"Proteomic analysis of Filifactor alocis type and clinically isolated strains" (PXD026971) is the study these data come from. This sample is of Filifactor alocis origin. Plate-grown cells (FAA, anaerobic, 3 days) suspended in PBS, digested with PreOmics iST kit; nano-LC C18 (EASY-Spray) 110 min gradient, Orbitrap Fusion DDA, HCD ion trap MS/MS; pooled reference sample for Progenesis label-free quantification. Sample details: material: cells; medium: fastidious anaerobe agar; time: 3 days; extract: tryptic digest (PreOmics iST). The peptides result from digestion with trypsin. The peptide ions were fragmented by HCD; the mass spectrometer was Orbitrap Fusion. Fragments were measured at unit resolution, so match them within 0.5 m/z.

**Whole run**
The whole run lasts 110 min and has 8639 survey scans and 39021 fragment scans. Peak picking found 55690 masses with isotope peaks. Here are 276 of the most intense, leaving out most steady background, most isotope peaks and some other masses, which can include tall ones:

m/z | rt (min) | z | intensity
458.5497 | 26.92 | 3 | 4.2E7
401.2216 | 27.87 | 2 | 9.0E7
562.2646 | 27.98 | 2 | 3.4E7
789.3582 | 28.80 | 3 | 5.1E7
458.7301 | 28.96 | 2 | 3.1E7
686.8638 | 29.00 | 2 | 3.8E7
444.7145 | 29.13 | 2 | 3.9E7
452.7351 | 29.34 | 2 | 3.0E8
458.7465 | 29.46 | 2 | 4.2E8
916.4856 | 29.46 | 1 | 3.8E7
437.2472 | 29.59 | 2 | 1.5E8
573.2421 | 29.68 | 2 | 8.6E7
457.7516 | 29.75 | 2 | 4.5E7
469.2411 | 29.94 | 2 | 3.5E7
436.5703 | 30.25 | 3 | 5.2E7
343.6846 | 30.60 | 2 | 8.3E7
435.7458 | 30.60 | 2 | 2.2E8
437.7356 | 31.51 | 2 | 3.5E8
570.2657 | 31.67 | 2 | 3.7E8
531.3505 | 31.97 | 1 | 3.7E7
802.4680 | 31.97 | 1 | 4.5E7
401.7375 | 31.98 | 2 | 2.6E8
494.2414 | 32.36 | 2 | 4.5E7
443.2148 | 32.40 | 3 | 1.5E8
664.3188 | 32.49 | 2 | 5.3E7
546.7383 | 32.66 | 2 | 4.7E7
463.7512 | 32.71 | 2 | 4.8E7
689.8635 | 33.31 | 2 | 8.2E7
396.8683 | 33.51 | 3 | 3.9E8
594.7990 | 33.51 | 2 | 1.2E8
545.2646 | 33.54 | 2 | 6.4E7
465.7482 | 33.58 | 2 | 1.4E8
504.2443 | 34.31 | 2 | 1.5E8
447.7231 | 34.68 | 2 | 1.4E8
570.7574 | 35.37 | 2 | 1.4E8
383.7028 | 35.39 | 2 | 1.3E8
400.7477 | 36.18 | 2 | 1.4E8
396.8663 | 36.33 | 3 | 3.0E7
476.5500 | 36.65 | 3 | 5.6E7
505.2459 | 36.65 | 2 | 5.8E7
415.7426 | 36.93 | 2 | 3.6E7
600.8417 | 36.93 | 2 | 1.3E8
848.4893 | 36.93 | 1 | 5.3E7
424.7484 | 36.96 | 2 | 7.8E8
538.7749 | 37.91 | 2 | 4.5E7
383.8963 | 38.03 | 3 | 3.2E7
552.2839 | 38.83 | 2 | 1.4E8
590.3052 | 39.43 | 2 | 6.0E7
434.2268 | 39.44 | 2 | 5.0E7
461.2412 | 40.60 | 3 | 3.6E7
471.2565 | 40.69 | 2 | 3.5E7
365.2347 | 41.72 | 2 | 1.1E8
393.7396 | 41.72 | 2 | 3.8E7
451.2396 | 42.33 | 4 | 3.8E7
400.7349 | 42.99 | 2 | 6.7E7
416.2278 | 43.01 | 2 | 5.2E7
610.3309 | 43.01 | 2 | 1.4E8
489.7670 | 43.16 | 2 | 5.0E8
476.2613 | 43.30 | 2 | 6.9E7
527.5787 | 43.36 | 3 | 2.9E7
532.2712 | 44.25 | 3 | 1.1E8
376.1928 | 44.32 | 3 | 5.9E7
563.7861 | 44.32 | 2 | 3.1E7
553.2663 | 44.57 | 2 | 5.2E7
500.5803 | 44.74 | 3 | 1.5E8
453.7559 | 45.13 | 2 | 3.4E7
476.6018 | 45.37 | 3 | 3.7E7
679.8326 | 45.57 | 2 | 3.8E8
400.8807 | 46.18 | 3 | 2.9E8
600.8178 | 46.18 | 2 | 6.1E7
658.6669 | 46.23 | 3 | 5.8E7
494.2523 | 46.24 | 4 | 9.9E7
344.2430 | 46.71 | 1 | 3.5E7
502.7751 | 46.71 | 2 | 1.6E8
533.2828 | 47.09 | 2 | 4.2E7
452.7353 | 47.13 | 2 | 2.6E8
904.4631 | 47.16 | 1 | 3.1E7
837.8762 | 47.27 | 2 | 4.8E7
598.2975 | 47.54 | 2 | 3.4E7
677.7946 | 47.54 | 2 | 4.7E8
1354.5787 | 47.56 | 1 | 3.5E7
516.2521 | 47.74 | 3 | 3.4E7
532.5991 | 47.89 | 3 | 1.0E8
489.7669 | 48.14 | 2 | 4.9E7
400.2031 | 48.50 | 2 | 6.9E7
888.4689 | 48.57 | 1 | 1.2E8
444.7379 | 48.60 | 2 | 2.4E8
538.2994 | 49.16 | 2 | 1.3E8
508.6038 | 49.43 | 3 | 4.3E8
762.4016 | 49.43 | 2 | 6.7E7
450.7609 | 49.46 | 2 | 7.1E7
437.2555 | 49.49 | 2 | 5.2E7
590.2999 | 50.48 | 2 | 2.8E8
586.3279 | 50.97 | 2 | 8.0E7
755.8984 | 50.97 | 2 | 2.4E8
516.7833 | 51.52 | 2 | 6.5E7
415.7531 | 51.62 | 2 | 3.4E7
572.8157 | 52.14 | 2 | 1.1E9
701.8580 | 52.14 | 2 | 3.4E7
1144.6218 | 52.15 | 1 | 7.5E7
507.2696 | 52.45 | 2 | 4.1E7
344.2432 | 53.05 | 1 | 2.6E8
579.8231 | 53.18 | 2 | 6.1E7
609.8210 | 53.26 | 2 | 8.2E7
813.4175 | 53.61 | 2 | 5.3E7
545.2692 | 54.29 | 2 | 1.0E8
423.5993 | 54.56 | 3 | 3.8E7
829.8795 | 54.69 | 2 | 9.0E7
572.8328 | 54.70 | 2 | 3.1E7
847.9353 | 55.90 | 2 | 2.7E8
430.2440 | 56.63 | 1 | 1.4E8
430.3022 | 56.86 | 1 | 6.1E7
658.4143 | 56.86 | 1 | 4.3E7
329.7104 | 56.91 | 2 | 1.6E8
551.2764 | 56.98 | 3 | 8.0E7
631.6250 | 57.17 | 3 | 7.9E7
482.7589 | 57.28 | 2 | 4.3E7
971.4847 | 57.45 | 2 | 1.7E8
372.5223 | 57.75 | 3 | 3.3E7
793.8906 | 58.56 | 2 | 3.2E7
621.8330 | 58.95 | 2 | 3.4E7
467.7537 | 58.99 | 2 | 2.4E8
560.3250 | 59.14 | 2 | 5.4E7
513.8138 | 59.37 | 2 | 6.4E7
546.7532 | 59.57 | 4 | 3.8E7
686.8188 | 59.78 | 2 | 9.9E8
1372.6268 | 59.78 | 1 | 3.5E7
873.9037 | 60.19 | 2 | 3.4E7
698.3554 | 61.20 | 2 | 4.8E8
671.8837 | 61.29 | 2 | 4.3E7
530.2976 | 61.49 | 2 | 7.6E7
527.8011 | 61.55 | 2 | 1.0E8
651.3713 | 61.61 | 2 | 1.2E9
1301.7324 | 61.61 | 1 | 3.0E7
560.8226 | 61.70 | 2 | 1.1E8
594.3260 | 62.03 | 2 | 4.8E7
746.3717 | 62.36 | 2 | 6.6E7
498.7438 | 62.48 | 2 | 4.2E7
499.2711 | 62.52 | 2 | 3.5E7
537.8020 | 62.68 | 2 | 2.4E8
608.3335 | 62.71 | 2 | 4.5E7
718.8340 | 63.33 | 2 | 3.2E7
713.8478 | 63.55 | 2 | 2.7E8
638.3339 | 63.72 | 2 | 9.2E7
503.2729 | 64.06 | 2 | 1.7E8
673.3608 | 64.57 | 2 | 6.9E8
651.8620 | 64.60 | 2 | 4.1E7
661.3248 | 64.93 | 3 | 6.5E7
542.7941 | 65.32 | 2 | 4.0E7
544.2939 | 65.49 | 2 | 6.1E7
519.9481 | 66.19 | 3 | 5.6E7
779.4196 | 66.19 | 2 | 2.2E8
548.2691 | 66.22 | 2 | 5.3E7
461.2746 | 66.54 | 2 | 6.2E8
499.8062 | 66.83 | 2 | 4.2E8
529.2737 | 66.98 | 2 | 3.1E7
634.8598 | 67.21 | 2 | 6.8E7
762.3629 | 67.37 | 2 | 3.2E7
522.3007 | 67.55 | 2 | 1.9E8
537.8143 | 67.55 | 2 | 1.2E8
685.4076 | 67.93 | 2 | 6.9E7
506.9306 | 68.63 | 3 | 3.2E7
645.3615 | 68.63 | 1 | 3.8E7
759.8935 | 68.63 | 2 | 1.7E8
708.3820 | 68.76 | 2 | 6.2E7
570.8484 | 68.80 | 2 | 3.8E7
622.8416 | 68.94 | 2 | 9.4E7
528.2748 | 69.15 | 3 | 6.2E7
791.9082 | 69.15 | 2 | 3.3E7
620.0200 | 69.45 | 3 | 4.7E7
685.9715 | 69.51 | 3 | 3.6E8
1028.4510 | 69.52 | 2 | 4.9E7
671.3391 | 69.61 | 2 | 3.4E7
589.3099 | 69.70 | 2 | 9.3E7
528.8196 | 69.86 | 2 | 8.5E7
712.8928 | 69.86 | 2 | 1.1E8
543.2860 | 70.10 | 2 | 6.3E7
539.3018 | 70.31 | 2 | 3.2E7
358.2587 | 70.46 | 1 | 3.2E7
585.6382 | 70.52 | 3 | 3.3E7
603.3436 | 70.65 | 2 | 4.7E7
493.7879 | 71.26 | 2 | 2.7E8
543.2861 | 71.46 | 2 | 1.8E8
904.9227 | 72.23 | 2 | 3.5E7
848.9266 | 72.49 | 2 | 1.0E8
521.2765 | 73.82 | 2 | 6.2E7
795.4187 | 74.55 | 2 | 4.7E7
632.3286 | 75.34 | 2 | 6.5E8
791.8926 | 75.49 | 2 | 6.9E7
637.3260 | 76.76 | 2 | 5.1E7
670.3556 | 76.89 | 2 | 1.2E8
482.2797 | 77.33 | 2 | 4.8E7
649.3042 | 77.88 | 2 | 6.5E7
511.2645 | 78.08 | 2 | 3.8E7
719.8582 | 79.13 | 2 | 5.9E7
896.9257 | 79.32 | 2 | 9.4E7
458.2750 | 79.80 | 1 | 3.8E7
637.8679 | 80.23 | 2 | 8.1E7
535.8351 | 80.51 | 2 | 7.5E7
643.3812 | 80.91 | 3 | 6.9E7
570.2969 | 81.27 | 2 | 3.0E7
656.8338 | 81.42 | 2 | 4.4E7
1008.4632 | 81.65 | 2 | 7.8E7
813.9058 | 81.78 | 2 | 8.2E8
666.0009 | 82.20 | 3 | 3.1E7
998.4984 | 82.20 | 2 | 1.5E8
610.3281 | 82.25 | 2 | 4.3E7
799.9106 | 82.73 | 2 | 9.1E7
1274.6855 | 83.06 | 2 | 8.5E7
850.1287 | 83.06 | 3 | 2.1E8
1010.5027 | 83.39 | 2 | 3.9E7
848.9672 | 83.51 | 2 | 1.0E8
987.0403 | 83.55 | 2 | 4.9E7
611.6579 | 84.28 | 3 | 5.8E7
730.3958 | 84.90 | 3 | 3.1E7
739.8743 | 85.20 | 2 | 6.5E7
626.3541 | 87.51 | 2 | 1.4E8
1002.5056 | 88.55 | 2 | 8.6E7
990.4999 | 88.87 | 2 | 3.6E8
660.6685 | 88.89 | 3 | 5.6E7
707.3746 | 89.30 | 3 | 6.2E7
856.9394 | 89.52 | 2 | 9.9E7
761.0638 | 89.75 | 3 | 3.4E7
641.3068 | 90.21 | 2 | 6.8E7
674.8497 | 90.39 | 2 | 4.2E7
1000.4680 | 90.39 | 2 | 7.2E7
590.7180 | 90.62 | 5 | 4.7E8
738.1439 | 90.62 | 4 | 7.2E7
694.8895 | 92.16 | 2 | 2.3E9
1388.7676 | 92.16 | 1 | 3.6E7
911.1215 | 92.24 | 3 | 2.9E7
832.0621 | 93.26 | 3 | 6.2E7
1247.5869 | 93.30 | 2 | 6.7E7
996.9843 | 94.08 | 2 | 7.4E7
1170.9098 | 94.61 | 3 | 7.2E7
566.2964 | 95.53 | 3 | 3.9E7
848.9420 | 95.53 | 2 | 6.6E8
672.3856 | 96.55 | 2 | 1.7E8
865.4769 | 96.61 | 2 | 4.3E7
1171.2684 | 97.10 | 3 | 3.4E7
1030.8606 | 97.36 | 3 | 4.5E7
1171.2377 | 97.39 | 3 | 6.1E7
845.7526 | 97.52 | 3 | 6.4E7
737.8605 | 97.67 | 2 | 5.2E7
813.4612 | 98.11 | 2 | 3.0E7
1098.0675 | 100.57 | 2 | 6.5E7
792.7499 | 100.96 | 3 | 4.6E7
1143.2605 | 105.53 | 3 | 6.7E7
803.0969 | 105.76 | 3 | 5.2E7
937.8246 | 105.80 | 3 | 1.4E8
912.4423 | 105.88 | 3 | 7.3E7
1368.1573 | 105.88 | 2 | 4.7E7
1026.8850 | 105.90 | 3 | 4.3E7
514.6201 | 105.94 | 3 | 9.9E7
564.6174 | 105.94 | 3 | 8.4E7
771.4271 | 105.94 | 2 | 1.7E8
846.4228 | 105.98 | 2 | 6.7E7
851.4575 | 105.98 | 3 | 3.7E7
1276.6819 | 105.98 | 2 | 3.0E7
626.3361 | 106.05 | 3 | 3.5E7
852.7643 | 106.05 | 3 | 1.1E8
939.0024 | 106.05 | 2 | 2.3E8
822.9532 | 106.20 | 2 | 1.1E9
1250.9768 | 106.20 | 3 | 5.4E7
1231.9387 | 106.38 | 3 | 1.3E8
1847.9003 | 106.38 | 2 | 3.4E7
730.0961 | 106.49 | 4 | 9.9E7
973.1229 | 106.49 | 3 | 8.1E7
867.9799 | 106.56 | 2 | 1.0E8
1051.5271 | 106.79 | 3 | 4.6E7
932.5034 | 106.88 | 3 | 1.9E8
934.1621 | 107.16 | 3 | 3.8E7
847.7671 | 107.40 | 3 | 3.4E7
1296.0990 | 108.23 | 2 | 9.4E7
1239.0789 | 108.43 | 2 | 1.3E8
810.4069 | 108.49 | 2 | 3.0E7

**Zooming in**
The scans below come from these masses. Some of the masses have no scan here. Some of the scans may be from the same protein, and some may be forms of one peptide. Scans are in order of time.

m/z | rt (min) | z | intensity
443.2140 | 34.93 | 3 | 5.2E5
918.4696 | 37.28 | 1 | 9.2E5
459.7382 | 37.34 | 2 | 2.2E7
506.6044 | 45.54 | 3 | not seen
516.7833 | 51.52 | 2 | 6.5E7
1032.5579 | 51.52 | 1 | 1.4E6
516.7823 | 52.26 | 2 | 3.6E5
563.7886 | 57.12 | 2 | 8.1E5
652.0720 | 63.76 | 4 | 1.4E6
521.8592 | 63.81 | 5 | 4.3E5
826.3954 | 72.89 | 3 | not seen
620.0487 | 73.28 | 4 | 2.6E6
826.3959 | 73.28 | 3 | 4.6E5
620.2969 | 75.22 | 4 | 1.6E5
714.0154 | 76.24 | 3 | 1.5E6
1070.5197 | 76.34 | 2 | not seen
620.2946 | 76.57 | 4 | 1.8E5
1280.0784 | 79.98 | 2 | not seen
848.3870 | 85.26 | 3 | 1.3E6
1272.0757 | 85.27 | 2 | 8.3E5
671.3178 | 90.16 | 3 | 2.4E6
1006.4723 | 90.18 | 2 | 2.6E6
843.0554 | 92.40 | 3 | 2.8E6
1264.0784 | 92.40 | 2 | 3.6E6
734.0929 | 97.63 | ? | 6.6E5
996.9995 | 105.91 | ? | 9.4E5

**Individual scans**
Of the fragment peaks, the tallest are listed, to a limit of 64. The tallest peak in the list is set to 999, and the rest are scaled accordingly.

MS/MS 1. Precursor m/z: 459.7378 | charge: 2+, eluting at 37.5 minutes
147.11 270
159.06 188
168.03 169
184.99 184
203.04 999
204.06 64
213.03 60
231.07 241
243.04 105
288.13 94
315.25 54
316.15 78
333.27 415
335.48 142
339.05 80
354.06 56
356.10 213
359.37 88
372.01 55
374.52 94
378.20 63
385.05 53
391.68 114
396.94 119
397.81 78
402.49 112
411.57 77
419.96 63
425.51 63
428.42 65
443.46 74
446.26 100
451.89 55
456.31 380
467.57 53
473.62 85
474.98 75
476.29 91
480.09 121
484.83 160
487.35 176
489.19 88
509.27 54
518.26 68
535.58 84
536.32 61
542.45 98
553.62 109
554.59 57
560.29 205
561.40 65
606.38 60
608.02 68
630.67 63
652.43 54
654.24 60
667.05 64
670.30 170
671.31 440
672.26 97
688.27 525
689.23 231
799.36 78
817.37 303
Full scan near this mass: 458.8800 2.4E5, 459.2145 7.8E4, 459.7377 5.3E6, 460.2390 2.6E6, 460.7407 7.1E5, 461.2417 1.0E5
Identified fragments: 147.11 [y1] | 333.27 [y2] | 446.26 [y3] | 560.29 [y4] | 688.27 [y5] | 817.37 [y6] | 231.07 [b2] | 316.15 [y2-NH3] | 670.30 [y5-H2O] | 671.31 [y5-NH3] | 799.36 [y6-H2O] | 213.03 [b2-H2O] | 203.04 [a2] | 159.06 [W immonium] | 561.40 [y4 isotope] | 672.26 [y5-NH3 isotope] | 689.23 [y5 isotope]
Potential peptides:
1. TEQNLWK | 0.99
From: Rubredoxin (HMPREF0389_01209, D6GSX2)

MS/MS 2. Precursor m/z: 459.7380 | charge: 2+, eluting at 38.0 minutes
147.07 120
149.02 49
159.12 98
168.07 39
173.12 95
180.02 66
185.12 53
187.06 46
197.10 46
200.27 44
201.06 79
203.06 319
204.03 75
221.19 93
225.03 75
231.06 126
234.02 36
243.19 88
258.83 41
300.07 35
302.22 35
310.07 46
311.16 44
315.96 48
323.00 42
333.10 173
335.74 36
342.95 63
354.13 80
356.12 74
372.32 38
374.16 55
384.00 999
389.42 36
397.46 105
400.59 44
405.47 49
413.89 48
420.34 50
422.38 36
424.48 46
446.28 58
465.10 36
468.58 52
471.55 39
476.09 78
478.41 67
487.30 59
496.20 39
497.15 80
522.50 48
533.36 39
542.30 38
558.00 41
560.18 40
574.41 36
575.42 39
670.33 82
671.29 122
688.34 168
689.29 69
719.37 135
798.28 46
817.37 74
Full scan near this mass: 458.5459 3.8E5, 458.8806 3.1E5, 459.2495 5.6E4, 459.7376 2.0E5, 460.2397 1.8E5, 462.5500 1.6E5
Same precursor as scan 1 and at about the same time. Recurring here: scan 1's b2, y1, y2, y3, y5 and y6.
Identified fragments: 147.07 [y1] | 333.10 [y2] | 446.28 [y3] | 688.34 [y5] | 817.37 [y6] | 231.06 [b2] | 542.30 [y4-H2O] | 670.33 [y5-H2O] | 671.29 [y5-NH3] | 203.06 [a2] | 159.12 [W immonium] | 689.29 [y5 isotope]
Potential peptides:
1. TEQNLWK | 0.99
From: Rubredoxin (HMPREF0389_01209, D6GSX2)

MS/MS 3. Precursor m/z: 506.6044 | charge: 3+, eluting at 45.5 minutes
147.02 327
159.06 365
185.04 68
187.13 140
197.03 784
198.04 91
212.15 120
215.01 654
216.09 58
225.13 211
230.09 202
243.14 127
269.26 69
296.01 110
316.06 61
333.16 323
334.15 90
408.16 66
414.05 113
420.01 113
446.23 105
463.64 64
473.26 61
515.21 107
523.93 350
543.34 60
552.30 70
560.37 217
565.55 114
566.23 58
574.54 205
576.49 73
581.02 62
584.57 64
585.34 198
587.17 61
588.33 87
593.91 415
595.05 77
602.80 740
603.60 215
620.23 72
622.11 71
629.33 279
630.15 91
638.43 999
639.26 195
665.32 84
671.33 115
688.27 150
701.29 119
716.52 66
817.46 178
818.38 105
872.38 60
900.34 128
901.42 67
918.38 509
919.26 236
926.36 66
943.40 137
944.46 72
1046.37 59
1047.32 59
Against scan 2, this peptide measures about 599.33 Da heavier. Recurring here: that scan's y1, y2, y3, y5 and y6.
Identified fragments: 147.02 [y1] | 333.16 [y2] | 446.23 [y3] | 560.37 [y4] | 688.27 [y5] | 817.46 [y6] | 918.38 [y7] | 1046.37 [y8] | 523.93 [y8 2+] | 574.54 [y9 2+] | 602.80 [y10 2+] | 638.43 [y11 2+] | 463.64 [y12 3+] | 243.14 [b2] | 701.29 [b7] | 316.06 [y2-NH3] | 543.34 [y4-NH3] | 671.33 [y5-NH3] | 629.33 [y11-H2O 2+] | 225.13 [b2-H2O] | 296.01 [b3-H2O] | 215.01 [a2] | 159.06 [W immonium] | 818.38 [y6 isotope] | 919.26 [y7 isotope]
Potential peptides:
1. ELAGTKTEQNLWK | 0.99
From: Rubredoxin (HMPREF0389_01209, D6GSX2)

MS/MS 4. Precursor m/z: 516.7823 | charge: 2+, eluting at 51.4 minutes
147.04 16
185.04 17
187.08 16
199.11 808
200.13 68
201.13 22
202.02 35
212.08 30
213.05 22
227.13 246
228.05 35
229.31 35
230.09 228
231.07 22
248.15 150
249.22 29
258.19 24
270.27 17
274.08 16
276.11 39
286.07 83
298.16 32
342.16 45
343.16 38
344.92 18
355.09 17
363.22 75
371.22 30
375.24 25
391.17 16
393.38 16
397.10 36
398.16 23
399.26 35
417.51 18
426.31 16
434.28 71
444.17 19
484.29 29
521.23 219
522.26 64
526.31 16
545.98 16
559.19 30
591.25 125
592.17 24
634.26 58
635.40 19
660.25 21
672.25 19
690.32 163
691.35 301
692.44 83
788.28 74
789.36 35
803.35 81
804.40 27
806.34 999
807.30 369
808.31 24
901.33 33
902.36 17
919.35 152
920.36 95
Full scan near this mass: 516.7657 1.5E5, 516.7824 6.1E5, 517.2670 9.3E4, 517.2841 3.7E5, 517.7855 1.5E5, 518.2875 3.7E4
Identified fragments: 147.04 [y1] | 248.15 [y2] | 363.22 [y3] | 434.28 [y4] | 521.23 [y5] | 634.26 [y6] | 691.35 [y7] | 806.34 [y8] | 919.35 [y9] | 227.13 [b2] | 342.16 [b3] | 399.26 [b4] | 230.09 [y2-H2O] | 788.28 [y8-H2O] | 901.33 [y9-H2O] | 199.11 [a2] | 371.22 [a4] | 484.29 [a5] | 522.26 [y5 isotope] | 635.40 [y6 isotope] | 692.44 [y7 isotope] | 807.30 [y8 isotope] | 920.36 [y9 isotope]
Potential peptides:
1. LLDGISADTK | 0.99
From: Rubredoxin (HMPREF0389_01209, D6GSX2)

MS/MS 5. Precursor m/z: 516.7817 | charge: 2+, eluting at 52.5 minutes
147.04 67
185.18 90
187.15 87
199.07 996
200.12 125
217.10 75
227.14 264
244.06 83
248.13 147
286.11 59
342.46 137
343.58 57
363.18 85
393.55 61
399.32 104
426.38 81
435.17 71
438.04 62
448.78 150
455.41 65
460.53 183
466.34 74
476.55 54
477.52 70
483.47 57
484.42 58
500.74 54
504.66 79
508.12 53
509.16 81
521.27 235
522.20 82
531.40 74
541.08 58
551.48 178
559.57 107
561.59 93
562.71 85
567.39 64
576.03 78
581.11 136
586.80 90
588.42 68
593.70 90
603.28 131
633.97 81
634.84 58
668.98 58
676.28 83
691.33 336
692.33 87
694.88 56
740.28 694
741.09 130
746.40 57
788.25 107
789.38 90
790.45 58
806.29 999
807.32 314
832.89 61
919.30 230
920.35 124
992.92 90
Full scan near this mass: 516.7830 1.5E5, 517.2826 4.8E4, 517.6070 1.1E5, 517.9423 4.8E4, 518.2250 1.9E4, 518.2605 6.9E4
Same precursor as scan 4. The peaks in common include scan 4's b4, y1, y2, y3, y5, y7, y8 and y9.
Identified fragments: 147.04 [y1] | 248.13 [y2] | 363.18 [y3] | 521.27 [y5] | 691.33 [y7] | 806.29 [y8] | 919.30 [y9] | 460.53 [y9 2+] | 227.14 [b2] | 399.32 [b4] | 199.07 [a2] | 522.20 [y5 isotope] | 692.33 [y7 isotope] | 807.32 [y8 isotope] | 920.35 [y9 isotope]
Potential peptides:
1. LLDGISADTK | 0.99
From: Rubredoxin (HMPREF0389_01209, D6GSX2)

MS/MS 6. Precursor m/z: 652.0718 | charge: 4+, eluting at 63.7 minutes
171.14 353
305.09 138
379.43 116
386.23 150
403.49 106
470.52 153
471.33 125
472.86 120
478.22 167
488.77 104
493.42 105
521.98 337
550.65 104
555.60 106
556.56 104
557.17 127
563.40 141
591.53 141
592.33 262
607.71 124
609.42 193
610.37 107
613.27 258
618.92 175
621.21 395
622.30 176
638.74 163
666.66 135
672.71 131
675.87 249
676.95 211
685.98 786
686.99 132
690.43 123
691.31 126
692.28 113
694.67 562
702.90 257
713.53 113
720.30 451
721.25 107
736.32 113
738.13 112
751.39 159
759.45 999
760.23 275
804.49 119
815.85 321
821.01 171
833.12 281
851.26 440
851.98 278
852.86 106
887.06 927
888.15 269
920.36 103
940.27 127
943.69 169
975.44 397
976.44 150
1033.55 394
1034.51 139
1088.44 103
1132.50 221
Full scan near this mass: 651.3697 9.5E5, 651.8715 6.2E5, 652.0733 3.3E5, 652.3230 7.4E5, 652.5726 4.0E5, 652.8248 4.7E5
Identified fragments: 940.27 [y8] | 621.21 [y11 2+] | 685.98 [y12 2+] | 759.45 [y13 2+] | 815.85 [y14 2+] | 851.26 [y15 2+] | 887.06 [y16 2+] | 943.69 [y17 2+] | 478.22 [b4] | 592.33 [b5] | 720.30 [b6] | 975.44 [b9] | 1088.44 [b10] | 609.42 [b11-H2O 2+] | 751.39 [y6-H2O or b20 3+] | 721.25 [b6 isotope] | 976.44 [b9 isotope]
Potential peptides:
1. KEGYNQIAAIFEETAGNEREHAK | 0.99
From: Rubredoxin (HMPREF0389_01209, D6GSX2)

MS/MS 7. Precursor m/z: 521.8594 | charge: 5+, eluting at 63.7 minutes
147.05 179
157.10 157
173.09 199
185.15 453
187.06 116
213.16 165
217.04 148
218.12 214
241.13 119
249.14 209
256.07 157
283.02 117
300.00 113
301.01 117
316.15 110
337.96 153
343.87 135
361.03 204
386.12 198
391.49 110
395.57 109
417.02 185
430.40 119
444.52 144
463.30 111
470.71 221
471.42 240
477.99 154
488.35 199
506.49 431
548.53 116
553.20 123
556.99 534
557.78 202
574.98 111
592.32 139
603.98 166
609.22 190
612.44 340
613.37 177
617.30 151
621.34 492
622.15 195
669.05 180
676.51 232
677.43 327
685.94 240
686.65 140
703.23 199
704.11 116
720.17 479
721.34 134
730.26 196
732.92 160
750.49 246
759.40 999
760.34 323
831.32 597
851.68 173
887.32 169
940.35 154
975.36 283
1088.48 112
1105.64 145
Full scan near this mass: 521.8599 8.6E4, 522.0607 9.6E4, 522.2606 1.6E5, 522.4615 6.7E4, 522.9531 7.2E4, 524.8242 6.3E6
The same neutral mass as scan 6, in a different charge state and at about the same time. Shared peaks include that scan's b6, b9, b10, y8, y11 2+, y12 2+, y13 2+ and y15 2+.
Identified fragments: 147.05 [y1] | 218.12 [y2] | 940.35 [y8] | 470.71 [y8 2+] | 556.99 [y10 2+] | 621.34 [y11 2+] | 685.94 [y12 2+] | 759.40 [y13 2+] | 851.68 [y15 2+] | 477.99 [b4] | 592.32 [b5] | 720.17 [b6] | 975.36 [b9] | 488.35 [b9 2+] | 1088.48 [b10] | 612.44 [y11-H2O 2+] | 703.23 [b6-NH3] | 506.49 [y13 3+ or y9 2+] | 887.32 [b8-NH3 or y16 2+] | 704.11 [b6-NH3 isotope] | 721.34 [b6 isotope]
Potential peptides:
1. KEGYNQIAAIFEETAGNEREHAK | 0.99
From: Rubredoxin (HMPREF0389_01209, D6GSX2)

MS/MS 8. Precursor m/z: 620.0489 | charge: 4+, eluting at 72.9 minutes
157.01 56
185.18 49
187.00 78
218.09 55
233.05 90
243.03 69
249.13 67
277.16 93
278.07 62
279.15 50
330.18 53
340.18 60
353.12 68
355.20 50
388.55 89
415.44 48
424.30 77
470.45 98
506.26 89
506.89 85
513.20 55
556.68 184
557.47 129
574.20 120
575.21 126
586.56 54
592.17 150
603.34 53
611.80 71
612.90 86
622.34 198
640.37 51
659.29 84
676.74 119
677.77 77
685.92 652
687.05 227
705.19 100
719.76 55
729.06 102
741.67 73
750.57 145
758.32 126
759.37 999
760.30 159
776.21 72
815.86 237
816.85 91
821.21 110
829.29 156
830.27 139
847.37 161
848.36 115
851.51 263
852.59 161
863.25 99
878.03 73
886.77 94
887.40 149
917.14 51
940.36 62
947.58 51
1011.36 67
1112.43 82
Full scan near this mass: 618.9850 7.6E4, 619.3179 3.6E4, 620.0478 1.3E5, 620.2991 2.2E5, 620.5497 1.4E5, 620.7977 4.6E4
Relative to scan 6, this peptide measures about 128.09 Da lighter. Shared peaks include scan 6's y8, y12 2+, y13 2+, y14 2+, y15 2+ and y16 2+. Shifted by that mass, divided by the ion's charge: scan 6's b6 to 592.17 (b5 here), b9 to 847.37 (b8 here), y11 2+ to 556.68 (y10 2+ here).
Identified fragments: 218.09 [y2] | 355.20 [y3] | 640.37 [y5] | 940.36 [y8] | 1011.36 [y9] | 506.26 [y9 2+] | 1112.43 [y10] | 556.68 [y10 2+] | 685.92 [y12 2+] | 759.37 [y13 2+] | 815.86 [y14 2+] | 851.51 [y15 2+] | 887.40 [y16 2+] | 187.00 [b2] | 592.17 [b5] | 705.19 [b6] | 776.21 [b7] | 847.37 [b8] | 622.34 [y5-H2O] | 878.03 [y16-H2O 2+] | 574.20 [b5-H2O] | 575.21 [b5-NH3] | 758.32 [b7-H2O] | 829.29 [b8-H2O]
Potential peptides:
1. EGYNQIAAIFEETAGNEREHAK | 0.99
From: Rubredoxin (HMPREF0389_01209, D6GSX2)

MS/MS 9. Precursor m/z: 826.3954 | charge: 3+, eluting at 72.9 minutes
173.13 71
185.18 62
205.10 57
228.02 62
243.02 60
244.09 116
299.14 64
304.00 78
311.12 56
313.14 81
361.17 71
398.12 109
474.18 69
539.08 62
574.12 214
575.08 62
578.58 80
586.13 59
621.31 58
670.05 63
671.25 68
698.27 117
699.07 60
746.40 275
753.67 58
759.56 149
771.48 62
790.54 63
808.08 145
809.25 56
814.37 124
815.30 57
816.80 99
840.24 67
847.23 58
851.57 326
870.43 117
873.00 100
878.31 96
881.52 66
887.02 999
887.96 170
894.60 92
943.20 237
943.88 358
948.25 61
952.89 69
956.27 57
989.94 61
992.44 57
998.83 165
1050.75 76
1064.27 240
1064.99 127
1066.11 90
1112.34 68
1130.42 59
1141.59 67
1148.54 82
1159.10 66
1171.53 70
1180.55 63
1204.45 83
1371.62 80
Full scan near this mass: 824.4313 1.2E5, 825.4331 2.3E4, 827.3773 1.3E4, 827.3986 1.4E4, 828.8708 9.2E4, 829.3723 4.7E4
The same neutral mass as scan 8, in a different charge state and at about the same time. The peaks in common include that scan's b8, y13 2+, y15 2+ and y16 2+.
Identified fragments: 621.31 [y11 2+] | 759.56 [y13 2+] | 851.57 [y15 2+] | 887.02 [y16 2+] | 943.88 [y17 2+] | 1064.99 [y19 2+] | 847.23 [b8] | 1130.42 [b20 2+] | 574.12 [b5-H2O] | 998.83 [y18-H2O 2+ or y18-NH3 2+] | 575.08 [b5-H2O isotope]
Potential peptides:
1. EGYNQIAAIFEETAGNEREHAK | 0.90
From: Rubredoxin (HMPREF0389_01209, D6GSX2)

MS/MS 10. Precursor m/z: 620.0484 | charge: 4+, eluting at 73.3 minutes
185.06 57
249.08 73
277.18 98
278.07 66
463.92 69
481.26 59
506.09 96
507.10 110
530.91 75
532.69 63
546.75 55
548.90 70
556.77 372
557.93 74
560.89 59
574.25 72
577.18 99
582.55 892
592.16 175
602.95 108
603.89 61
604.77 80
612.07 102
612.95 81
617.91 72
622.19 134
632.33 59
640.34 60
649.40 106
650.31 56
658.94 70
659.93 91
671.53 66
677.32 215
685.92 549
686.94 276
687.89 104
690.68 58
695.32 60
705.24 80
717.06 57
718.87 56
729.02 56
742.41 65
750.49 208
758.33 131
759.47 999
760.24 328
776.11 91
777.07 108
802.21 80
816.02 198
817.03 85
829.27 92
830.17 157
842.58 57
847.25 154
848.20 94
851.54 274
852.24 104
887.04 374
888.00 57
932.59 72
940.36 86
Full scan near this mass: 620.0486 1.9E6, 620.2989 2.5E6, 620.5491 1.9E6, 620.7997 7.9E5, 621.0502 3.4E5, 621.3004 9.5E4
Same neutral mass as scan 9, at another charge and at about the same time. Shared peaks include scan 9's b8, y13 2+, y15 2+ and y16 2+.
Identified fragments: 640.34 [y5] | 940.36 [y8] | 556.77 [y10 2+] | 685.92 [y12 2+] | 759.47 [y13 2+] | 816.02 [y14 2+] | 851.54 [y15 2+] | 887.04 [y16 2+] | 592.16 [b5] | 705.24 [b6] | 847.25 [b8] | 750.49 [y13-H2O 2+] | 574.25 [b5-H2O] | 758.33 [b7-H2O] | 848.20 [b8 isotope]
Potential peptides:
1. EGYNQIAAIFEETAGNEREHAK | 0.99
From: Rubredoxin (HMPREF0389_01209, D6GSX2)

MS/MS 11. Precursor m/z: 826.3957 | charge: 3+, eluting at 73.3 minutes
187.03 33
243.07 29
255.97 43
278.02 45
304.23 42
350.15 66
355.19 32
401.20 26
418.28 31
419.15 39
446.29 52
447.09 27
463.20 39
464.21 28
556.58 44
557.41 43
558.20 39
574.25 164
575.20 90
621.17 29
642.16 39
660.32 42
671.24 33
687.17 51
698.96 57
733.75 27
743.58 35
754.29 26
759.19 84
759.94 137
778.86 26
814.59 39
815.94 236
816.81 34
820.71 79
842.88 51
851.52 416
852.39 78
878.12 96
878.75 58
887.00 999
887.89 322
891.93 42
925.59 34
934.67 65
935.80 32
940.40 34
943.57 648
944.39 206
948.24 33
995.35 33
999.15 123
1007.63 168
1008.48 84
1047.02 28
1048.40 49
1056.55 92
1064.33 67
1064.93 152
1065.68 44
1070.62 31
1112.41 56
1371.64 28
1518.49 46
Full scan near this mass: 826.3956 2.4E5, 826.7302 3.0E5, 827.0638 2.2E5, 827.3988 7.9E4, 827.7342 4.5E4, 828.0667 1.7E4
Same neutral mass as scan 10, at another charge and at about the same time. The peaks in common include scan 10's y8, y14 2+, y15 2+ and y16 2+.
Identified fragments: 355.19 [y3] | 940.40 [y8] | 1112.41 [y10] | 815.94 [y14 2+] | 851.52 [y15 2+] | 887.00 [y16 2+] | 943.57 [y17 2+] | 1007.63 [y18 2+] | 1064.93 [y19 2+] | 187.03 [b2] | 350.15 [b3] | 733.75 [b13 2+] | 878.12 [y16-H2O 2+] | 574.25 [b5-H2O] | 759.19 [y13 2+ or b7-NH3]
Potential peptides:
1. EGYNQIAAIFEETAGNEREHAK | 0.99
From: Rubredoxin (HMPREF0389_01209, D6GSX2)

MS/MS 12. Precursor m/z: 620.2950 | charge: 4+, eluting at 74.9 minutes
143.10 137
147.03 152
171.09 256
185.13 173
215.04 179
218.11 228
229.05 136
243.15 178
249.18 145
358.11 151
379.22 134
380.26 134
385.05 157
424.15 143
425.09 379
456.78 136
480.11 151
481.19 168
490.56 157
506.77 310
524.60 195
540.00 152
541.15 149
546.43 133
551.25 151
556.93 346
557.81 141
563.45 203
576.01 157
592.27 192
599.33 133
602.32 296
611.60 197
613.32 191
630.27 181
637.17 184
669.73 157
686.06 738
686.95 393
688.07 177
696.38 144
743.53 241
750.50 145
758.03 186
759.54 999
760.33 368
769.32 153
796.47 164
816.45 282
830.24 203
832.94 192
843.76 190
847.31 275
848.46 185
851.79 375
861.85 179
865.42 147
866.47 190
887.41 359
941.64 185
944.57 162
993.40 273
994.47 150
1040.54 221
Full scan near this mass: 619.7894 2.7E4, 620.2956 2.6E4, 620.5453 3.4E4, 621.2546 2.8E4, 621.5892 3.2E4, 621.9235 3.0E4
Compared with scan 8, the neutral mass is about 0.98 Da heavier. Recurring here: scan 8's b5, b8, y2, y12 2+, y15 2+ and y16 2+.
Identified fragments: 147.03 [y1] | 218.11 [y2] | 769.32 [y6] | 506.77 [y9 2+] | 686.06 [y12 2+] | 816.45 [y14 2+] | 851.79 [y15 2+] | 887.41 [y16 2+] | 592.27 [b5] | 847.31 [b8] | 866.47 [y7-H2O] | 830.24 [b8-NH3] | 848.46 [b8 isotope]
Potential peptides:
1. EGYNQIAAIFEETAGN(+0.98)EREHAK | 0.95
From: Rubredoxin (HMPREF0389_01209, D6GSX2)

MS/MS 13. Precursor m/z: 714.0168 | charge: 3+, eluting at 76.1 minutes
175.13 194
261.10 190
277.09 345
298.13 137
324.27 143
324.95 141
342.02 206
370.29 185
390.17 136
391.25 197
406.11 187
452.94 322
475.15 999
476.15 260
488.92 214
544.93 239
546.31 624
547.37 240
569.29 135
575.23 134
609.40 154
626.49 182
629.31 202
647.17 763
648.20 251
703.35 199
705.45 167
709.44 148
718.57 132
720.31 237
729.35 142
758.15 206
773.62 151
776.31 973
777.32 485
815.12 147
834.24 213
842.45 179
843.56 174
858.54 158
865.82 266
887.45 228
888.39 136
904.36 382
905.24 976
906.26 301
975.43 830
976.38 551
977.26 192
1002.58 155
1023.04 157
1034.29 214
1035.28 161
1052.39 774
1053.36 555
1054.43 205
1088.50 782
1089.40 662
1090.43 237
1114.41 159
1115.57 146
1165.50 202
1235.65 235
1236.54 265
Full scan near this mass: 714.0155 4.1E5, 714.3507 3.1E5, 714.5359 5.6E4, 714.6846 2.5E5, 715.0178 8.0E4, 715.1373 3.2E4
Relative to scan 6, this peptide measures about 465.23 Da lighter. Recurring here: that scan's b6, b9 and b10. Moved by the same mass: scan 6's y8 to 475.15 (y4 here).
Identified fragments: 175.13 [y1] | 475.15 [y4] | 546.31 [y5] | 647.17 [y6] | 324.27 [y6 2+] | 776.31 [y7] | 905.24 [y8] | 1052.39 [y9] | 1165.50 [y10] | 1236.54 [y11] | 720.31 [b6] | 904.36 [b8] | 452.94 [b8 2+] | 975.43 [b9] | 1088.50 [b10] | 544.93 [b10 2+] | 1235.65 [b11] | 609.40 [b11-H2O 2+] | 476.15 [y4 isotope] | 547.37 [y5 isotope] | 648.20 [y6 isotope] | 777.32 [y7 isotope] | 906.26 [y8 isotope] | 976.38 [b9 isotope] | 1053.36 [y9 isotope] | 1089.40 [b10 isotope]
Potential peptides:
1. KEGYNQIAAIFEETAGNER | 0.99
From: Rubredoxin (HMPREF0389_01209, D6GSX2)

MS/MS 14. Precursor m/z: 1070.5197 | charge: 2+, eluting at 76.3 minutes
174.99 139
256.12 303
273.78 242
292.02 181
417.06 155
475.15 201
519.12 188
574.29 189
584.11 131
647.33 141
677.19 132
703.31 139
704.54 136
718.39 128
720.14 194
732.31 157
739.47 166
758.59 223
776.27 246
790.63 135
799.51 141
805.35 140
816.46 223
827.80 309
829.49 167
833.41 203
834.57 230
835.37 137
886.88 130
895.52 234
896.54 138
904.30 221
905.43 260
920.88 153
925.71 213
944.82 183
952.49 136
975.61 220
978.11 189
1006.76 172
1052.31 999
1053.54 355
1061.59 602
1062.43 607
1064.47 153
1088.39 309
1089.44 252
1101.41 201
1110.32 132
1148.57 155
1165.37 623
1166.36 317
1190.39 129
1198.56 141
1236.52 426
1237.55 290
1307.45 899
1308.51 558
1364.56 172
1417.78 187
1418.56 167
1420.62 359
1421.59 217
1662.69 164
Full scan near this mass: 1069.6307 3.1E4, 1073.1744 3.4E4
The same neutral mass as scan 13, in a different charge state and at about the same time. The peaks in common include that scan's y1, y4, y6, y7, y8, y9, y10 and y11.
Identified fragments: 174.99 [y1] | 475.15 [y4] | 647.33 [y6] | 776.27 [y7] | 905.43 [y8] | 1052.31 [y9] | 1165.37 [y10] | 1236.52 [y11] | 1307.45 [y12] | 1420.62 [y13] | 1662.69 [y15] | 720.14 [b6] | 833.41 [b7] | 904.30 [b8] | 1088.39 [b10] | 1364.56 [b12] | 703.31 [b6-NH3] | 816.46 [b7-NH3] | 805.35 [a7] | 574.29 [b5-H2O or y10-H2O 2+] | 1061.59 [prec-H2O 2+] | 1062.43 [prec-NH3 2+] | 1089.44 [b10 isotope] | 1166.36 [y10 isotope] | 1237.55 [y11 isotope] | 1308.51 [y12 isotope] | 1421.59 [y13 isotope]
Potential peptides:
1. KEGYNQIAAIFEETAGNER | 0.99
From: Rubredoxin (HMPREF0389_01209, D6GSX2)

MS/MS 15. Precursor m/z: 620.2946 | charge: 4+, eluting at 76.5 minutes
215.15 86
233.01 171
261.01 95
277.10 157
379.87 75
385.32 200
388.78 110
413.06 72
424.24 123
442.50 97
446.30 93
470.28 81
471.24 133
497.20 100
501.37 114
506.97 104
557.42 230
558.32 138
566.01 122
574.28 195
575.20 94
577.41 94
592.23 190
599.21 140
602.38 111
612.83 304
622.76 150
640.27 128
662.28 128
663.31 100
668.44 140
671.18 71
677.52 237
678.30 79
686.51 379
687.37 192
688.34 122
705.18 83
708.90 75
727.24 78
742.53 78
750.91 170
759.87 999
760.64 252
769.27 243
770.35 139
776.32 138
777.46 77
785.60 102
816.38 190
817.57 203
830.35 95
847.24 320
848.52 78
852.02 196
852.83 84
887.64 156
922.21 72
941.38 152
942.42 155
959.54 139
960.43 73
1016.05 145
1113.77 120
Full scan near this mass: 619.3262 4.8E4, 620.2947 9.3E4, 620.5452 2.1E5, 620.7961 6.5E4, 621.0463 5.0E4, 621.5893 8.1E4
Same precursor as scan 12, but 2 min later. Recurring here: that scan's b5, b8, y6, y12 2+, y14 2+, y15 2+ and y16 2+.
Identified fragments: 640.27 [y5] | 769.27 [y6] | 385.32 [y6 2+] | 941.38 [y8] | 471.24 [y8 2+] | 557.42 [y10 2+] | 686.51 [y12 2+] | 759.87 [y13 2+] | 816.38 [y14 2+] | 852.02 [y15 2+] | 887.64 [y16 2+] | 592.23 [b5] | 705.18 [b6] | 776.32 [b7] | 847.24 [b8] | 612.83 [y11-H2O 2+] | 830.35 [b8-NH3] | 942.42 [b9-H2O] | 506.97 [y13 3+ or y9 2+] | 770.35 [y6 isotope] | 777.46 [b7 isotope]
Potential peptides:
1. EGYNQIAAIFEETAGN(+0.98)EREHAK | 0.95
From: Rubredoxin (HMPREF0389_01209, D6GSX2)

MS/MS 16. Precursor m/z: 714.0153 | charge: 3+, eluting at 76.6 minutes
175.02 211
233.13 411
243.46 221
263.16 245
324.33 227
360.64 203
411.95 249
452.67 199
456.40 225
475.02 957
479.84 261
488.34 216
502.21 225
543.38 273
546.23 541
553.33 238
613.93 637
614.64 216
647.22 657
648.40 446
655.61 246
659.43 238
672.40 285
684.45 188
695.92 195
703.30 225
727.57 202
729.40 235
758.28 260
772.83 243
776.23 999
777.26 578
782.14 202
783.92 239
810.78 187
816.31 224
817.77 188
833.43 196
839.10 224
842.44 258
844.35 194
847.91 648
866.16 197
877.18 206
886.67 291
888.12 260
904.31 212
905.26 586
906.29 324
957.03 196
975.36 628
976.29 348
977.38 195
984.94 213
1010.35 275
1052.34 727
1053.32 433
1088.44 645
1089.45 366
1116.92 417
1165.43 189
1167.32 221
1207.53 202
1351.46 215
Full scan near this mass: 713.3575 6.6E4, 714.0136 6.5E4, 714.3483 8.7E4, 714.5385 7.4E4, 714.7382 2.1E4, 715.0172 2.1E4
Same neutral mass as scan 14, in a different charge state and at about the same time. The peaks in common include scan 14's b10, y1, y4, y6, y7, y8, y9 and y10.
Identified fragments: 175.02 [y1] | 475.02 [y4] | 546.23 [y5] | 647.22 [y6] | 324.33 [y6 2+] | 776.23 [y7] | 905.26 [y8] | 1052.34 [y9] | 1165.43 [y10] | 360.64 [b6 2+] | 904.31 [b8] | 452.67 [b8 2+] | 975.36 [b9] | 488.34 [b9 2+] | 1088.44 [b10] | 758.28 [y7-H2O] | 816.31 [b7-NH3] | 833.43 [b15 2+ or b7] | 777.26 [y7 isotope] | 906.29 [y8 isotope] | 976.29 [b9 isotope] | 1053.32 [y9 isotope] | 1089.45 [b10 isotope]
Potential peptides:
1. KEGYNQIAAIFEETAGNER | 0.99
From: Rubredoxin (HMPREF0389_01209, D6GSX2)

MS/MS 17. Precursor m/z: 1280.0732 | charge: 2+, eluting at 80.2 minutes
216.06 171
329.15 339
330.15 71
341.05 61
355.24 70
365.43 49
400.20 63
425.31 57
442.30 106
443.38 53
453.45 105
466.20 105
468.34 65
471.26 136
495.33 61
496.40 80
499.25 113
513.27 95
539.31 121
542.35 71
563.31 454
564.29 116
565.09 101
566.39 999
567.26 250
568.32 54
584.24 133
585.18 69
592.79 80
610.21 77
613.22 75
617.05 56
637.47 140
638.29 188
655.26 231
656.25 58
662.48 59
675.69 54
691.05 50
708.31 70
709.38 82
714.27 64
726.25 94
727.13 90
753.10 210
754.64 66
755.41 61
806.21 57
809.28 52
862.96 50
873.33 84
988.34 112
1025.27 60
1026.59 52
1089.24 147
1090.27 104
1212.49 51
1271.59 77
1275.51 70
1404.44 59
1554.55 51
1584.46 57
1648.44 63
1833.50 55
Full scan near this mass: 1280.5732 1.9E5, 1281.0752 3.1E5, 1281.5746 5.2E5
Identified fragments: 466.20 [y4] | 563.31 [y5] | 726.25 [y6] | 873.33 [y7] | 988.34 [y8] | 1089.24 [y9] | 1275.51 [y10] | 1404.44 [y11] | 216.06 [b2] | 329.15 [b3] | 442.30 [b4] | 513.27 [b5] | 584.24 [b6] | 655.26 [b7] | 1026.59 [b11] | 425.31 [b4-NH3] | 495.33 [b5-H2O] | 566.39 [b6-H2O] | 638.29 [b7-NH3] | 709.38 [b8-NH3] | 1554.55 [b15-NH3] | 564.29 [y5 isotope] | 656.25 [b7 isotope] | 1090.27 [y9 isotope]
Potential peptides:
1. TNLLAAAAGENEEWTDM(+15.99)YPTM(+15.99)AK | 0.99
From: Rubredoxin (HMPREF0389_01209, D6GSX2)

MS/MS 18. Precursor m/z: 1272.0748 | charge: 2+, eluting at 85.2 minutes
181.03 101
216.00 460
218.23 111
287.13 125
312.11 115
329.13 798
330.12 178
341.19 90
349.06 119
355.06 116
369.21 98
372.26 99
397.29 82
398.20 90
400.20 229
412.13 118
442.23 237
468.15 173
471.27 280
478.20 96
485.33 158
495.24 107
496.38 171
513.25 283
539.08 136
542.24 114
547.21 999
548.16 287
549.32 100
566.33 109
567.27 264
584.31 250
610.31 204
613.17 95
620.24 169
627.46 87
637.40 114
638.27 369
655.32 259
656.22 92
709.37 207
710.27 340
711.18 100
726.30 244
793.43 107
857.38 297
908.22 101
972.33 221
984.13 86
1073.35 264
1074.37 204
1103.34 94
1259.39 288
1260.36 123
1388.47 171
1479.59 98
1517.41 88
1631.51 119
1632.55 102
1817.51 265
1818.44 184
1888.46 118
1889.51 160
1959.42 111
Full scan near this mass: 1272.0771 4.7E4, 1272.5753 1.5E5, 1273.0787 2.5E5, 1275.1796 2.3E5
Compared with scan 17, the neutral mass is about 16.00 Da lighter. Recurring here: that scan's b2, b3, b4, b5, b6 and b7. Shifted by that mass: that scan's y5 to 547.21, y6 to 710.27, y7 to 857.38, y8 to 972.33, y9 to 1073.35.
Identified fragments: 349.06 [y3] | 547.21 [y5] | 710.27 [y6] | 857.38 [y7] | 972.33 [y8] | 1073.35 [y9] | 1259.39 [y10] | 1388.47 [y11] | 1517.41 [y12] | 1631.51 [y13] | 1817.51 [y15] | 216.00 [b2] | 329.13 [b3] | 442.23 [b4] | 513.25 [b5] | 584.31 [b6] | 655.32 [b7] | 726.30 [b8] | 312.11 [b3-NH3] | 495.24 [b5-H2O] | 566.33 [b6-H2O] | 567.27 [b6-NH3] | 637.40 [b7-H2O] | 638.27 [b7-NH3] | 709.37 [b8-NH3] | 485.33 [a5] | 548.16 [y5 isotope] | 656.22 [b7 isotope] | 711.18 [y6 isotope] | 1074.37 [y9 isotope] | 1260.36 [y10 isotope] | 1632.55 [y13 isotope] | 1818.44 [y15 isotope]
Potential peptides:
1. TNLLAAAAGENEEWTDM(+15.99)YPTMAK | 0.99
From: Rubredoxin (HMPREF0389_01209, D6GSX2)

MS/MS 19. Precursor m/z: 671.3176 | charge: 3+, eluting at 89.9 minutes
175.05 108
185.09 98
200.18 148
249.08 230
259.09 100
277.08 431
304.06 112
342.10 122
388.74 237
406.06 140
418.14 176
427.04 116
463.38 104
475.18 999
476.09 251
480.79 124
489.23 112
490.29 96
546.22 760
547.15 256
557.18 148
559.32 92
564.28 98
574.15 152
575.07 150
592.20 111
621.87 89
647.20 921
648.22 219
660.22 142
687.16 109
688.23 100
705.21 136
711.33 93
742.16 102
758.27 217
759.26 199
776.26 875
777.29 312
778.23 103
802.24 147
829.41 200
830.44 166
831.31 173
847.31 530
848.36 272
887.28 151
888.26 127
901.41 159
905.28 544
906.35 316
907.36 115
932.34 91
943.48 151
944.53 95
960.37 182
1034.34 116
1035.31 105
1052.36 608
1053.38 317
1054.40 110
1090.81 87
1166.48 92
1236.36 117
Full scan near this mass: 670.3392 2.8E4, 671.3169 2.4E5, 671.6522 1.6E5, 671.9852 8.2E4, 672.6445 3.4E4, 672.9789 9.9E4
Against scan 16, the neutral mass is about 128.09 Da lighter. The peaks in common include scan 16's y1, y4, y5, y6, y8 and y9. Shifted by that mass: that scan's b9 to 847.31 (b8 here), b10 to 960.37 (b9 here).
Identified fragments: 175.05 [y1] | 304.06 [y2] | 418.14 [y3] | 475.18 [y4] | 546.22 [y5] | 647.20 [y6] | 905.28 [y8] | 1052.36 [y9] | 592.20 [b5] | 705.21 [b6] | 847.31 [b8] | 960.37 [b9] | 480.79 [b9 2+] | 887.28 [y8-H2O] | 1034.34 [y9-H2O] | 687.16 [b6-H2O] | 388.74 [y7 2+ or b7 2+] | 574.15 [b5-H2O or y10-H2O 2+] | 758.27 [b7-H2O or y7-H2O] | 776.26 [y7 or b7] | 1236.36 [y11 or b11] | 476.09 [y4 isotope] | 547.15 [y5 isotope] | 648.22 [y6 isotope] | 848.36 [b8 isotope] | 906.35 [y8 isotope] | 1053.38 [y9 isotope]
Potential peptides:
1. EGYNQIAAIFEETAGNER | 0.99
From: Rubredoxin (HMPREF0389_01209, D6GSX2)

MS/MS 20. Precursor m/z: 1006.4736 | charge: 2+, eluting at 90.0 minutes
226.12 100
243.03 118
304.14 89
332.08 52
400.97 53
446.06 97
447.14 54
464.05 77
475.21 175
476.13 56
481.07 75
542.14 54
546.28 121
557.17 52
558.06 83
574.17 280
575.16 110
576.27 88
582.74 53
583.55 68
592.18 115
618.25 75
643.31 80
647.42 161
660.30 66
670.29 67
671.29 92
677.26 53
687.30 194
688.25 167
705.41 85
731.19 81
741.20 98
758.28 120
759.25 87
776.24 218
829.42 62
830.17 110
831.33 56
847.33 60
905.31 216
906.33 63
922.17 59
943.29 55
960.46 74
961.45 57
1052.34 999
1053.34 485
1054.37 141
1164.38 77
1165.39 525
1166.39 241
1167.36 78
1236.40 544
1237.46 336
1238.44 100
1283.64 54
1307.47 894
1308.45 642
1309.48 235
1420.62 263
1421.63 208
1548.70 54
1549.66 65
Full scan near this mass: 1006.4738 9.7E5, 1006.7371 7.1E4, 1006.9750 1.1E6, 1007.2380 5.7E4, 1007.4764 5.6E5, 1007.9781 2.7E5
Same neutral mass as scan 19, in a different charge state and at about the same time. Recurring here: scan 19's b8, b9, y2, y4, y5, y6, y8 and y9.
Identified fragments: 304.14 [y2] | 475.21 [y4] | 546.28 [y5] | 647.42 [y6] | 905.31 [y8] | 1052.34 [y9] | 1165.39 [y10] | 1236.40 [y11] | 1307.47 [y12] | 1420.62 [y13] | 1548.70 [y14] | 464.05 [b4] | 592.18 [b5] | 705.41 [b6] | 847.33 [b8] | 960.46 [b9] | 400.97 [y3-NH3] | 332.08 [b3-H2O] | 446.06 [b4-H2O] | 574.17 [b5-H2O] | 687.30 [b6-H2O] | 829.42 [b8-H2O] | 830.17 [b8-NH3] | 943.29 [b9-NH3] | 677.26 [a6] | 758.28 [b7-H2O or y7-H2O] | 776.24 [y7 or b7] | 476.13 [y4 isotope] | 831.33 [b8-NH3 isotope] | 906.33 [y8 isotope] | 961.45 [b9 isotope] | 1053.34 [y9 isotope] | 1166.39 [y10 isotope] | 1237.46 [y11 isotope] | 1308.45 [y12 isotope] | 1421.63 [y13 isotope] | 1549.66 [y14 isotope]
Potential peptides:
1. EGYNQIAAIFEETAGNER | 0.99
From: Rubredoxin (HMPREF0389_01209, D6GSX2)

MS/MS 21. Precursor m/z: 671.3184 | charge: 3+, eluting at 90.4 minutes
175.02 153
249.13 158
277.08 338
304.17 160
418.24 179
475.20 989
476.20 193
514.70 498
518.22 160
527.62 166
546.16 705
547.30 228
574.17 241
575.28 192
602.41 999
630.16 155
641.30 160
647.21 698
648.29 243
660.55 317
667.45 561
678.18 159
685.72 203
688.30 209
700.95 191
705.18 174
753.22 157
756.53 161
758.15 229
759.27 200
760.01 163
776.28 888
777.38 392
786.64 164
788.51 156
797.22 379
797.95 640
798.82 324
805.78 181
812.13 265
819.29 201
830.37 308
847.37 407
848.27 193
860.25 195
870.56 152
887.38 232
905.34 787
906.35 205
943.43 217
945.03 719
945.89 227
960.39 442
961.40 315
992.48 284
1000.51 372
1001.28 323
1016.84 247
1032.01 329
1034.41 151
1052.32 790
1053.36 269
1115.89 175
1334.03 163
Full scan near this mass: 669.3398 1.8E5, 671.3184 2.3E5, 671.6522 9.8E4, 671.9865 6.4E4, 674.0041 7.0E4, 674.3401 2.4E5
The same neutral mass as scan 20, in a different charge state and at about the same time. Recurring here: that scan's b8, b9, y2, y4, y5, y6, y8 and y9.
Identified fragments: 175.02 [y1] | 304.17 [y2] | 418.24 [y3] | 475.20 [y4] | 546.16 [y5] | 647.21 [y6] | 905.34 [y8] | 1052.32 [y9] | 705.18 [b6] | 847.37 [b8] | 960.39 [b9] | 797.95 [b15 2+] | 630.16 [y6-NH3] | 887.38 [y8-H2O] | 1034.41 [y9-H2O] | 688.30 [b6-NH3] | 943.43 [b9-NH3] | 819.29 [a8] | 574.17 [b5-H2O or y10-H2O 2+] | 776.28 [y7 or b7] | 476.20 [y4 isotope] | 547.30 [y5 isotope] | 648.29 [y6 isotope] | 848.27 [b8 isotope] | 906.35 [y8 isotope] | 961.40 [b9 isotope] | 1053.36 [y9 isotope]
Potential peptides:
1. EGYNQIAAIFEETAGNER | 0.99
From: Rubredoxin (HMPREF0389_01209, D6GSX2)

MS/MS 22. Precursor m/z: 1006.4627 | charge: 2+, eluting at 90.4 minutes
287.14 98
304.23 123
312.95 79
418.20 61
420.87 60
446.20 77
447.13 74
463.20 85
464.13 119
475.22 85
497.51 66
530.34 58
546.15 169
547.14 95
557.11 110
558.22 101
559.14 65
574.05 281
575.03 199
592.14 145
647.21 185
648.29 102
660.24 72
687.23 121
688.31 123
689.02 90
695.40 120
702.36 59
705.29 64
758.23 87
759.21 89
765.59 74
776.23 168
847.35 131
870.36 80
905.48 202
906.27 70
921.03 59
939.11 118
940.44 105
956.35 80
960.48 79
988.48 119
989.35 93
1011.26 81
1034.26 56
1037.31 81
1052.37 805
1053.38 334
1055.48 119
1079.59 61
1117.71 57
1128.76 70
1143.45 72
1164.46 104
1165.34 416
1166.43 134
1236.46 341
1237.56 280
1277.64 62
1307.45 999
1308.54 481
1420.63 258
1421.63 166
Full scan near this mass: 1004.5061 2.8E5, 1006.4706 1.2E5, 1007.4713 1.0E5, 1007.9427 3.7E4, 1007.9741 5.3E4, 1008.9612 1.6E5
Same neutral mass as scan 19, in a different charge state and at about the same time. The peaks in common include scan 19's b6, b8, b9, y3, y4, y5, y6 and y9.
Identified fragments: 418.20 [y3] | 475.22 [y4] | 546.15 [y5] | 647.21 [y6] | 1052.37 [y9] | 1165.34 [y10] | 1236.46 [y11] | 1307.45 [y12] | 1420.63 [y13] | 464.13 [b4] | 592.14 [b5] | 705.29 [b6] | 847.35 [b8] | 960.48 [b9] | 1034.26 [y9-H2O] | 446.20 [b4-H2O] | 574.05 [b5-H2O] | 687.23 [b6-H2O] | 688.31 [b6-NH3] | 758.23 [b7-H2O or y7-H2O] | 759.21 [b7-NH3 or y7-NH3] | 776.23 [y7 or b7] | 648.29 [y6 isotope] | 1053.38 [y9 isotope] | 1166.43 [y10 isotope] | 1237.56 [y11 isotope] | 1308.54 [y12 isotope] | 1421.63 [y13 isotope]
Potential peptides:
1. EGYNQIAAIFEETAGNER | 0.90
From: Rubredoxin (HMPREF0389_01209, D6GSX2)

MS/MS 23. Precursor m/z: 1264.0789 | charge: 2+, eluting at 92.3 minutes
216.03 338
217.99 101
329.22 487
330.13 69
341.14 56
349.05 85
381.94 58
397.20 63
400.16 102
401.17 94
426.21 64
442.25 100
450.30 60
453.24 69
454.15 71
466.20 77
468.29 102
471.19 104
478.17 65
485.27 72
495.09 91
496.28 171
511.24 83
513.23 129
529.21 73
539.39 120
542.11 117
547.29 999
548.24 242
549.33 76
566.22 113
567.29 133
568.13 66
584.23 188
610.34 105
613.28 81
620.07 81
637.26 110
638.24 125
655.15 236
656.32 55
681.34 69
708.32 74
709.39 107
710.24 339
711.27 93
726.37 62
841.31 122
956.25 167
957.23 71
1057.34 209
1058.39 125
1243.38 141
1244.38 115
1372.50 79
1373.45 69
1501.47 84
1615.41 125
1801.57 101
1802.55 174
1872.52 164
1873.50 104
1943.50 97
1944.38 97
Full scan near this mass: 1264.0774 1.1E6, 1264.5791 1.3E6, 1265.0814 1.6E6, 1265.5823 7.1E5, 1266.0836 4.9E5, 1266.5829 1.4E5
Compared with scan 18, the neutral mass is about 15.99 Da lighter. Recurring here: scan 18's b4, b5, b6, b7, b8, y3, y5 and y6. Moved by the same mass: that scan's y7 to 841.31, y8 to 956.25, y9 to 1057.34, y10 to 1243.38, y11 to 1372.50.
Identified fragments: 217.99 [y2] | 349.05 [y3] | 450.30 [y4] | 547.29 [y5] | 710.24 [y6] | 841.31 [y7] | 956.25 [y8] | 1057.34 [y9] | 1243.38 [y10] | 1372.50 [y11] | 1501.47 [y12] | 1615.41 [y13] | 1801.57 [y15] | 1872.52 [y16] | 1943.50 [y17] | 216.03 [b2] | 329.22 [b3] | 442.25 [b4] | 513.23 [b5] | 584.23 [b6] | 655.15 [b7] | 726.37 [b8] | 529.21 [y5-H2O] | 495.09 [b5-H2O] | 496.28 [b5-NH3] | 566.22 [b6-H2O] | 567.29 [b6-NH3] | 637.26 [b7-H2O] | 638.24 [b7-NH3] | 708.32 [b8-H2O] | 709.39 [b8-NH3] | 485.27 [a5] | 548.24 [y5 isotope] | 568.13 [b6-NH3 isotope] | 656.32 [b7 isotope] | 711.27 [y6 isotope] | 957.23 [y8 isotope] | 1058.39 [y9 isotope] | 1244.38 [y10 isotope] | 1373.45 [y11 isotope] | 1873.50 [y16 isotope] | 1944.38 [y17 isotope]
Potential peptides:
1. TNLLAAAAGENEEWTDMYPTMAK | 0.99
From: Rubredoxin (HMPREF0389_01209, D6GSX2)

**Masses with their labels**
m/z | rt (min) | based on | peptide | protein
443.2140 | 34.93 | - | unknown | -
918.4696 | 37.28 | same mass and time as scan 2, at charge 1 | TEQNLWK | Rubredoxin (D6GSX2)
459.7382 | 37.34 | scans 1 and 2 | TEQNLWK | Rubredoxin (D6GSX2)
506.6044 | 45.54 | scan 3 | ELAGTKTEQNLWK | Rubredoxin (D6GSX2)
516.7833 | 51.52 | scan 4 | LLDGISADTK | Rubredoxin (D6GSX2)
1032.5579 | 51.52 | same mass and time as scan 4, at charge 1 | LLDGISADTK | Rubredoxin (D6GSX2)
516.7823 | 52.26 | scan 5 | LLDGISADTK | Rubredoxin (D6GSX2)
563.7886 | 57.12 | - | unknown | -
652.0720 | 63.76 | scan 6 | KEGYNQIAAIFEETAGNEREHAK | Rubredoxin (D6GSX2)
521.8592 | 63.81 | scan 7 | KEGYNQIAAIFEETAGNEREHAK | Rubredoxin (D6GSX2)
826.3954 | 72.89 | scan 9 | EGYNQIAAIFEETAGNEREHAK | Rubredoxin (D6GSX2)
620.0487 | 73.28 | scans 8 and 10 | EGYNQIAAIFEETAGNEREHAK | Rubredoxin (D6GSX2)
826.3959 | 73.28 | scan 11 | EGYNQIAAIFEETAGNEREHAK | Rubredoxin (D6GSX2)
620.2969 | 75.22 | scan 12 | EGYNQIAAIFEETAGN(+0.98)EREHAK | Rubredoxin (D6GSX2)
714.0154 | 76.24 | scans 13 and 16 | KEGYNQIAAIFEETAGNER | Rubredoxin (D6GSX2)
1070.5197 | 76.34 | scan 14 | KEGYNQIAAIFEETAGNER | Rubredoxin (D6GSX2)
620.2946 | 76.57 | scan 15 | EGYNQIAAIFEETAGN(+0.98)EREHAK | Rubredoxin (D6GSX2)
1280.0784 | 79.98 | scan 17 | TNLLAAAAGENEEWTDM(+15.99)YPTM(+15.99)AK | Rubredoxin (D6GSX2)
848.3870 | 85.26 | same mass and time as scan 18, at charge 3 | TNLLAAAAGENEEWTDM(+15.99)YPTMAK | Rubredoxin (D6GSX2)
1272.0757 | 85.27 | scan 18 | TNLLAAAAGENEEWTDM(+15.99)YPTMAK | Rubredoxin (D6GSX2)
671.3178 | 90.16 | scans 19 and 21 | EGYNQIAAIFEETAGNER | Rubredoxin (D6GSX2)
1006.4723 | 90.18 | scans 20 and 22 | EGYNQIAAIFEETAGNER | Rubredoxin (D6GSX2)
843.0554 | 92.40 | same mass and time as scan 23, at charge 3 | TNLLAAAAGENEEWTDMYPTMAK | Rubredoxin (D6GSX2)
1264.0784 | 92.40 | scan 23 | TNLLAAAAGENEEWTDMYPTMAK | Rubredoxin (D6GSX2)
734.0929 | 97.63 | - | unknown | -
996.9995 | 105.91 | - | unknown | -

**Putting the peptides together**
- Scans 1, 2, 3, 4, 5, 6, 7, 8, 9, 10, 11, 12, 13, 14, 15, 16, 17, 18, 19, 20, 21, 22 and 23: 8 peptides of Rubredoxin (HMPREF0389_01209, D6GSX2). These scans cover residues 8-20, 41-63 and 68-100 of its 185 residues.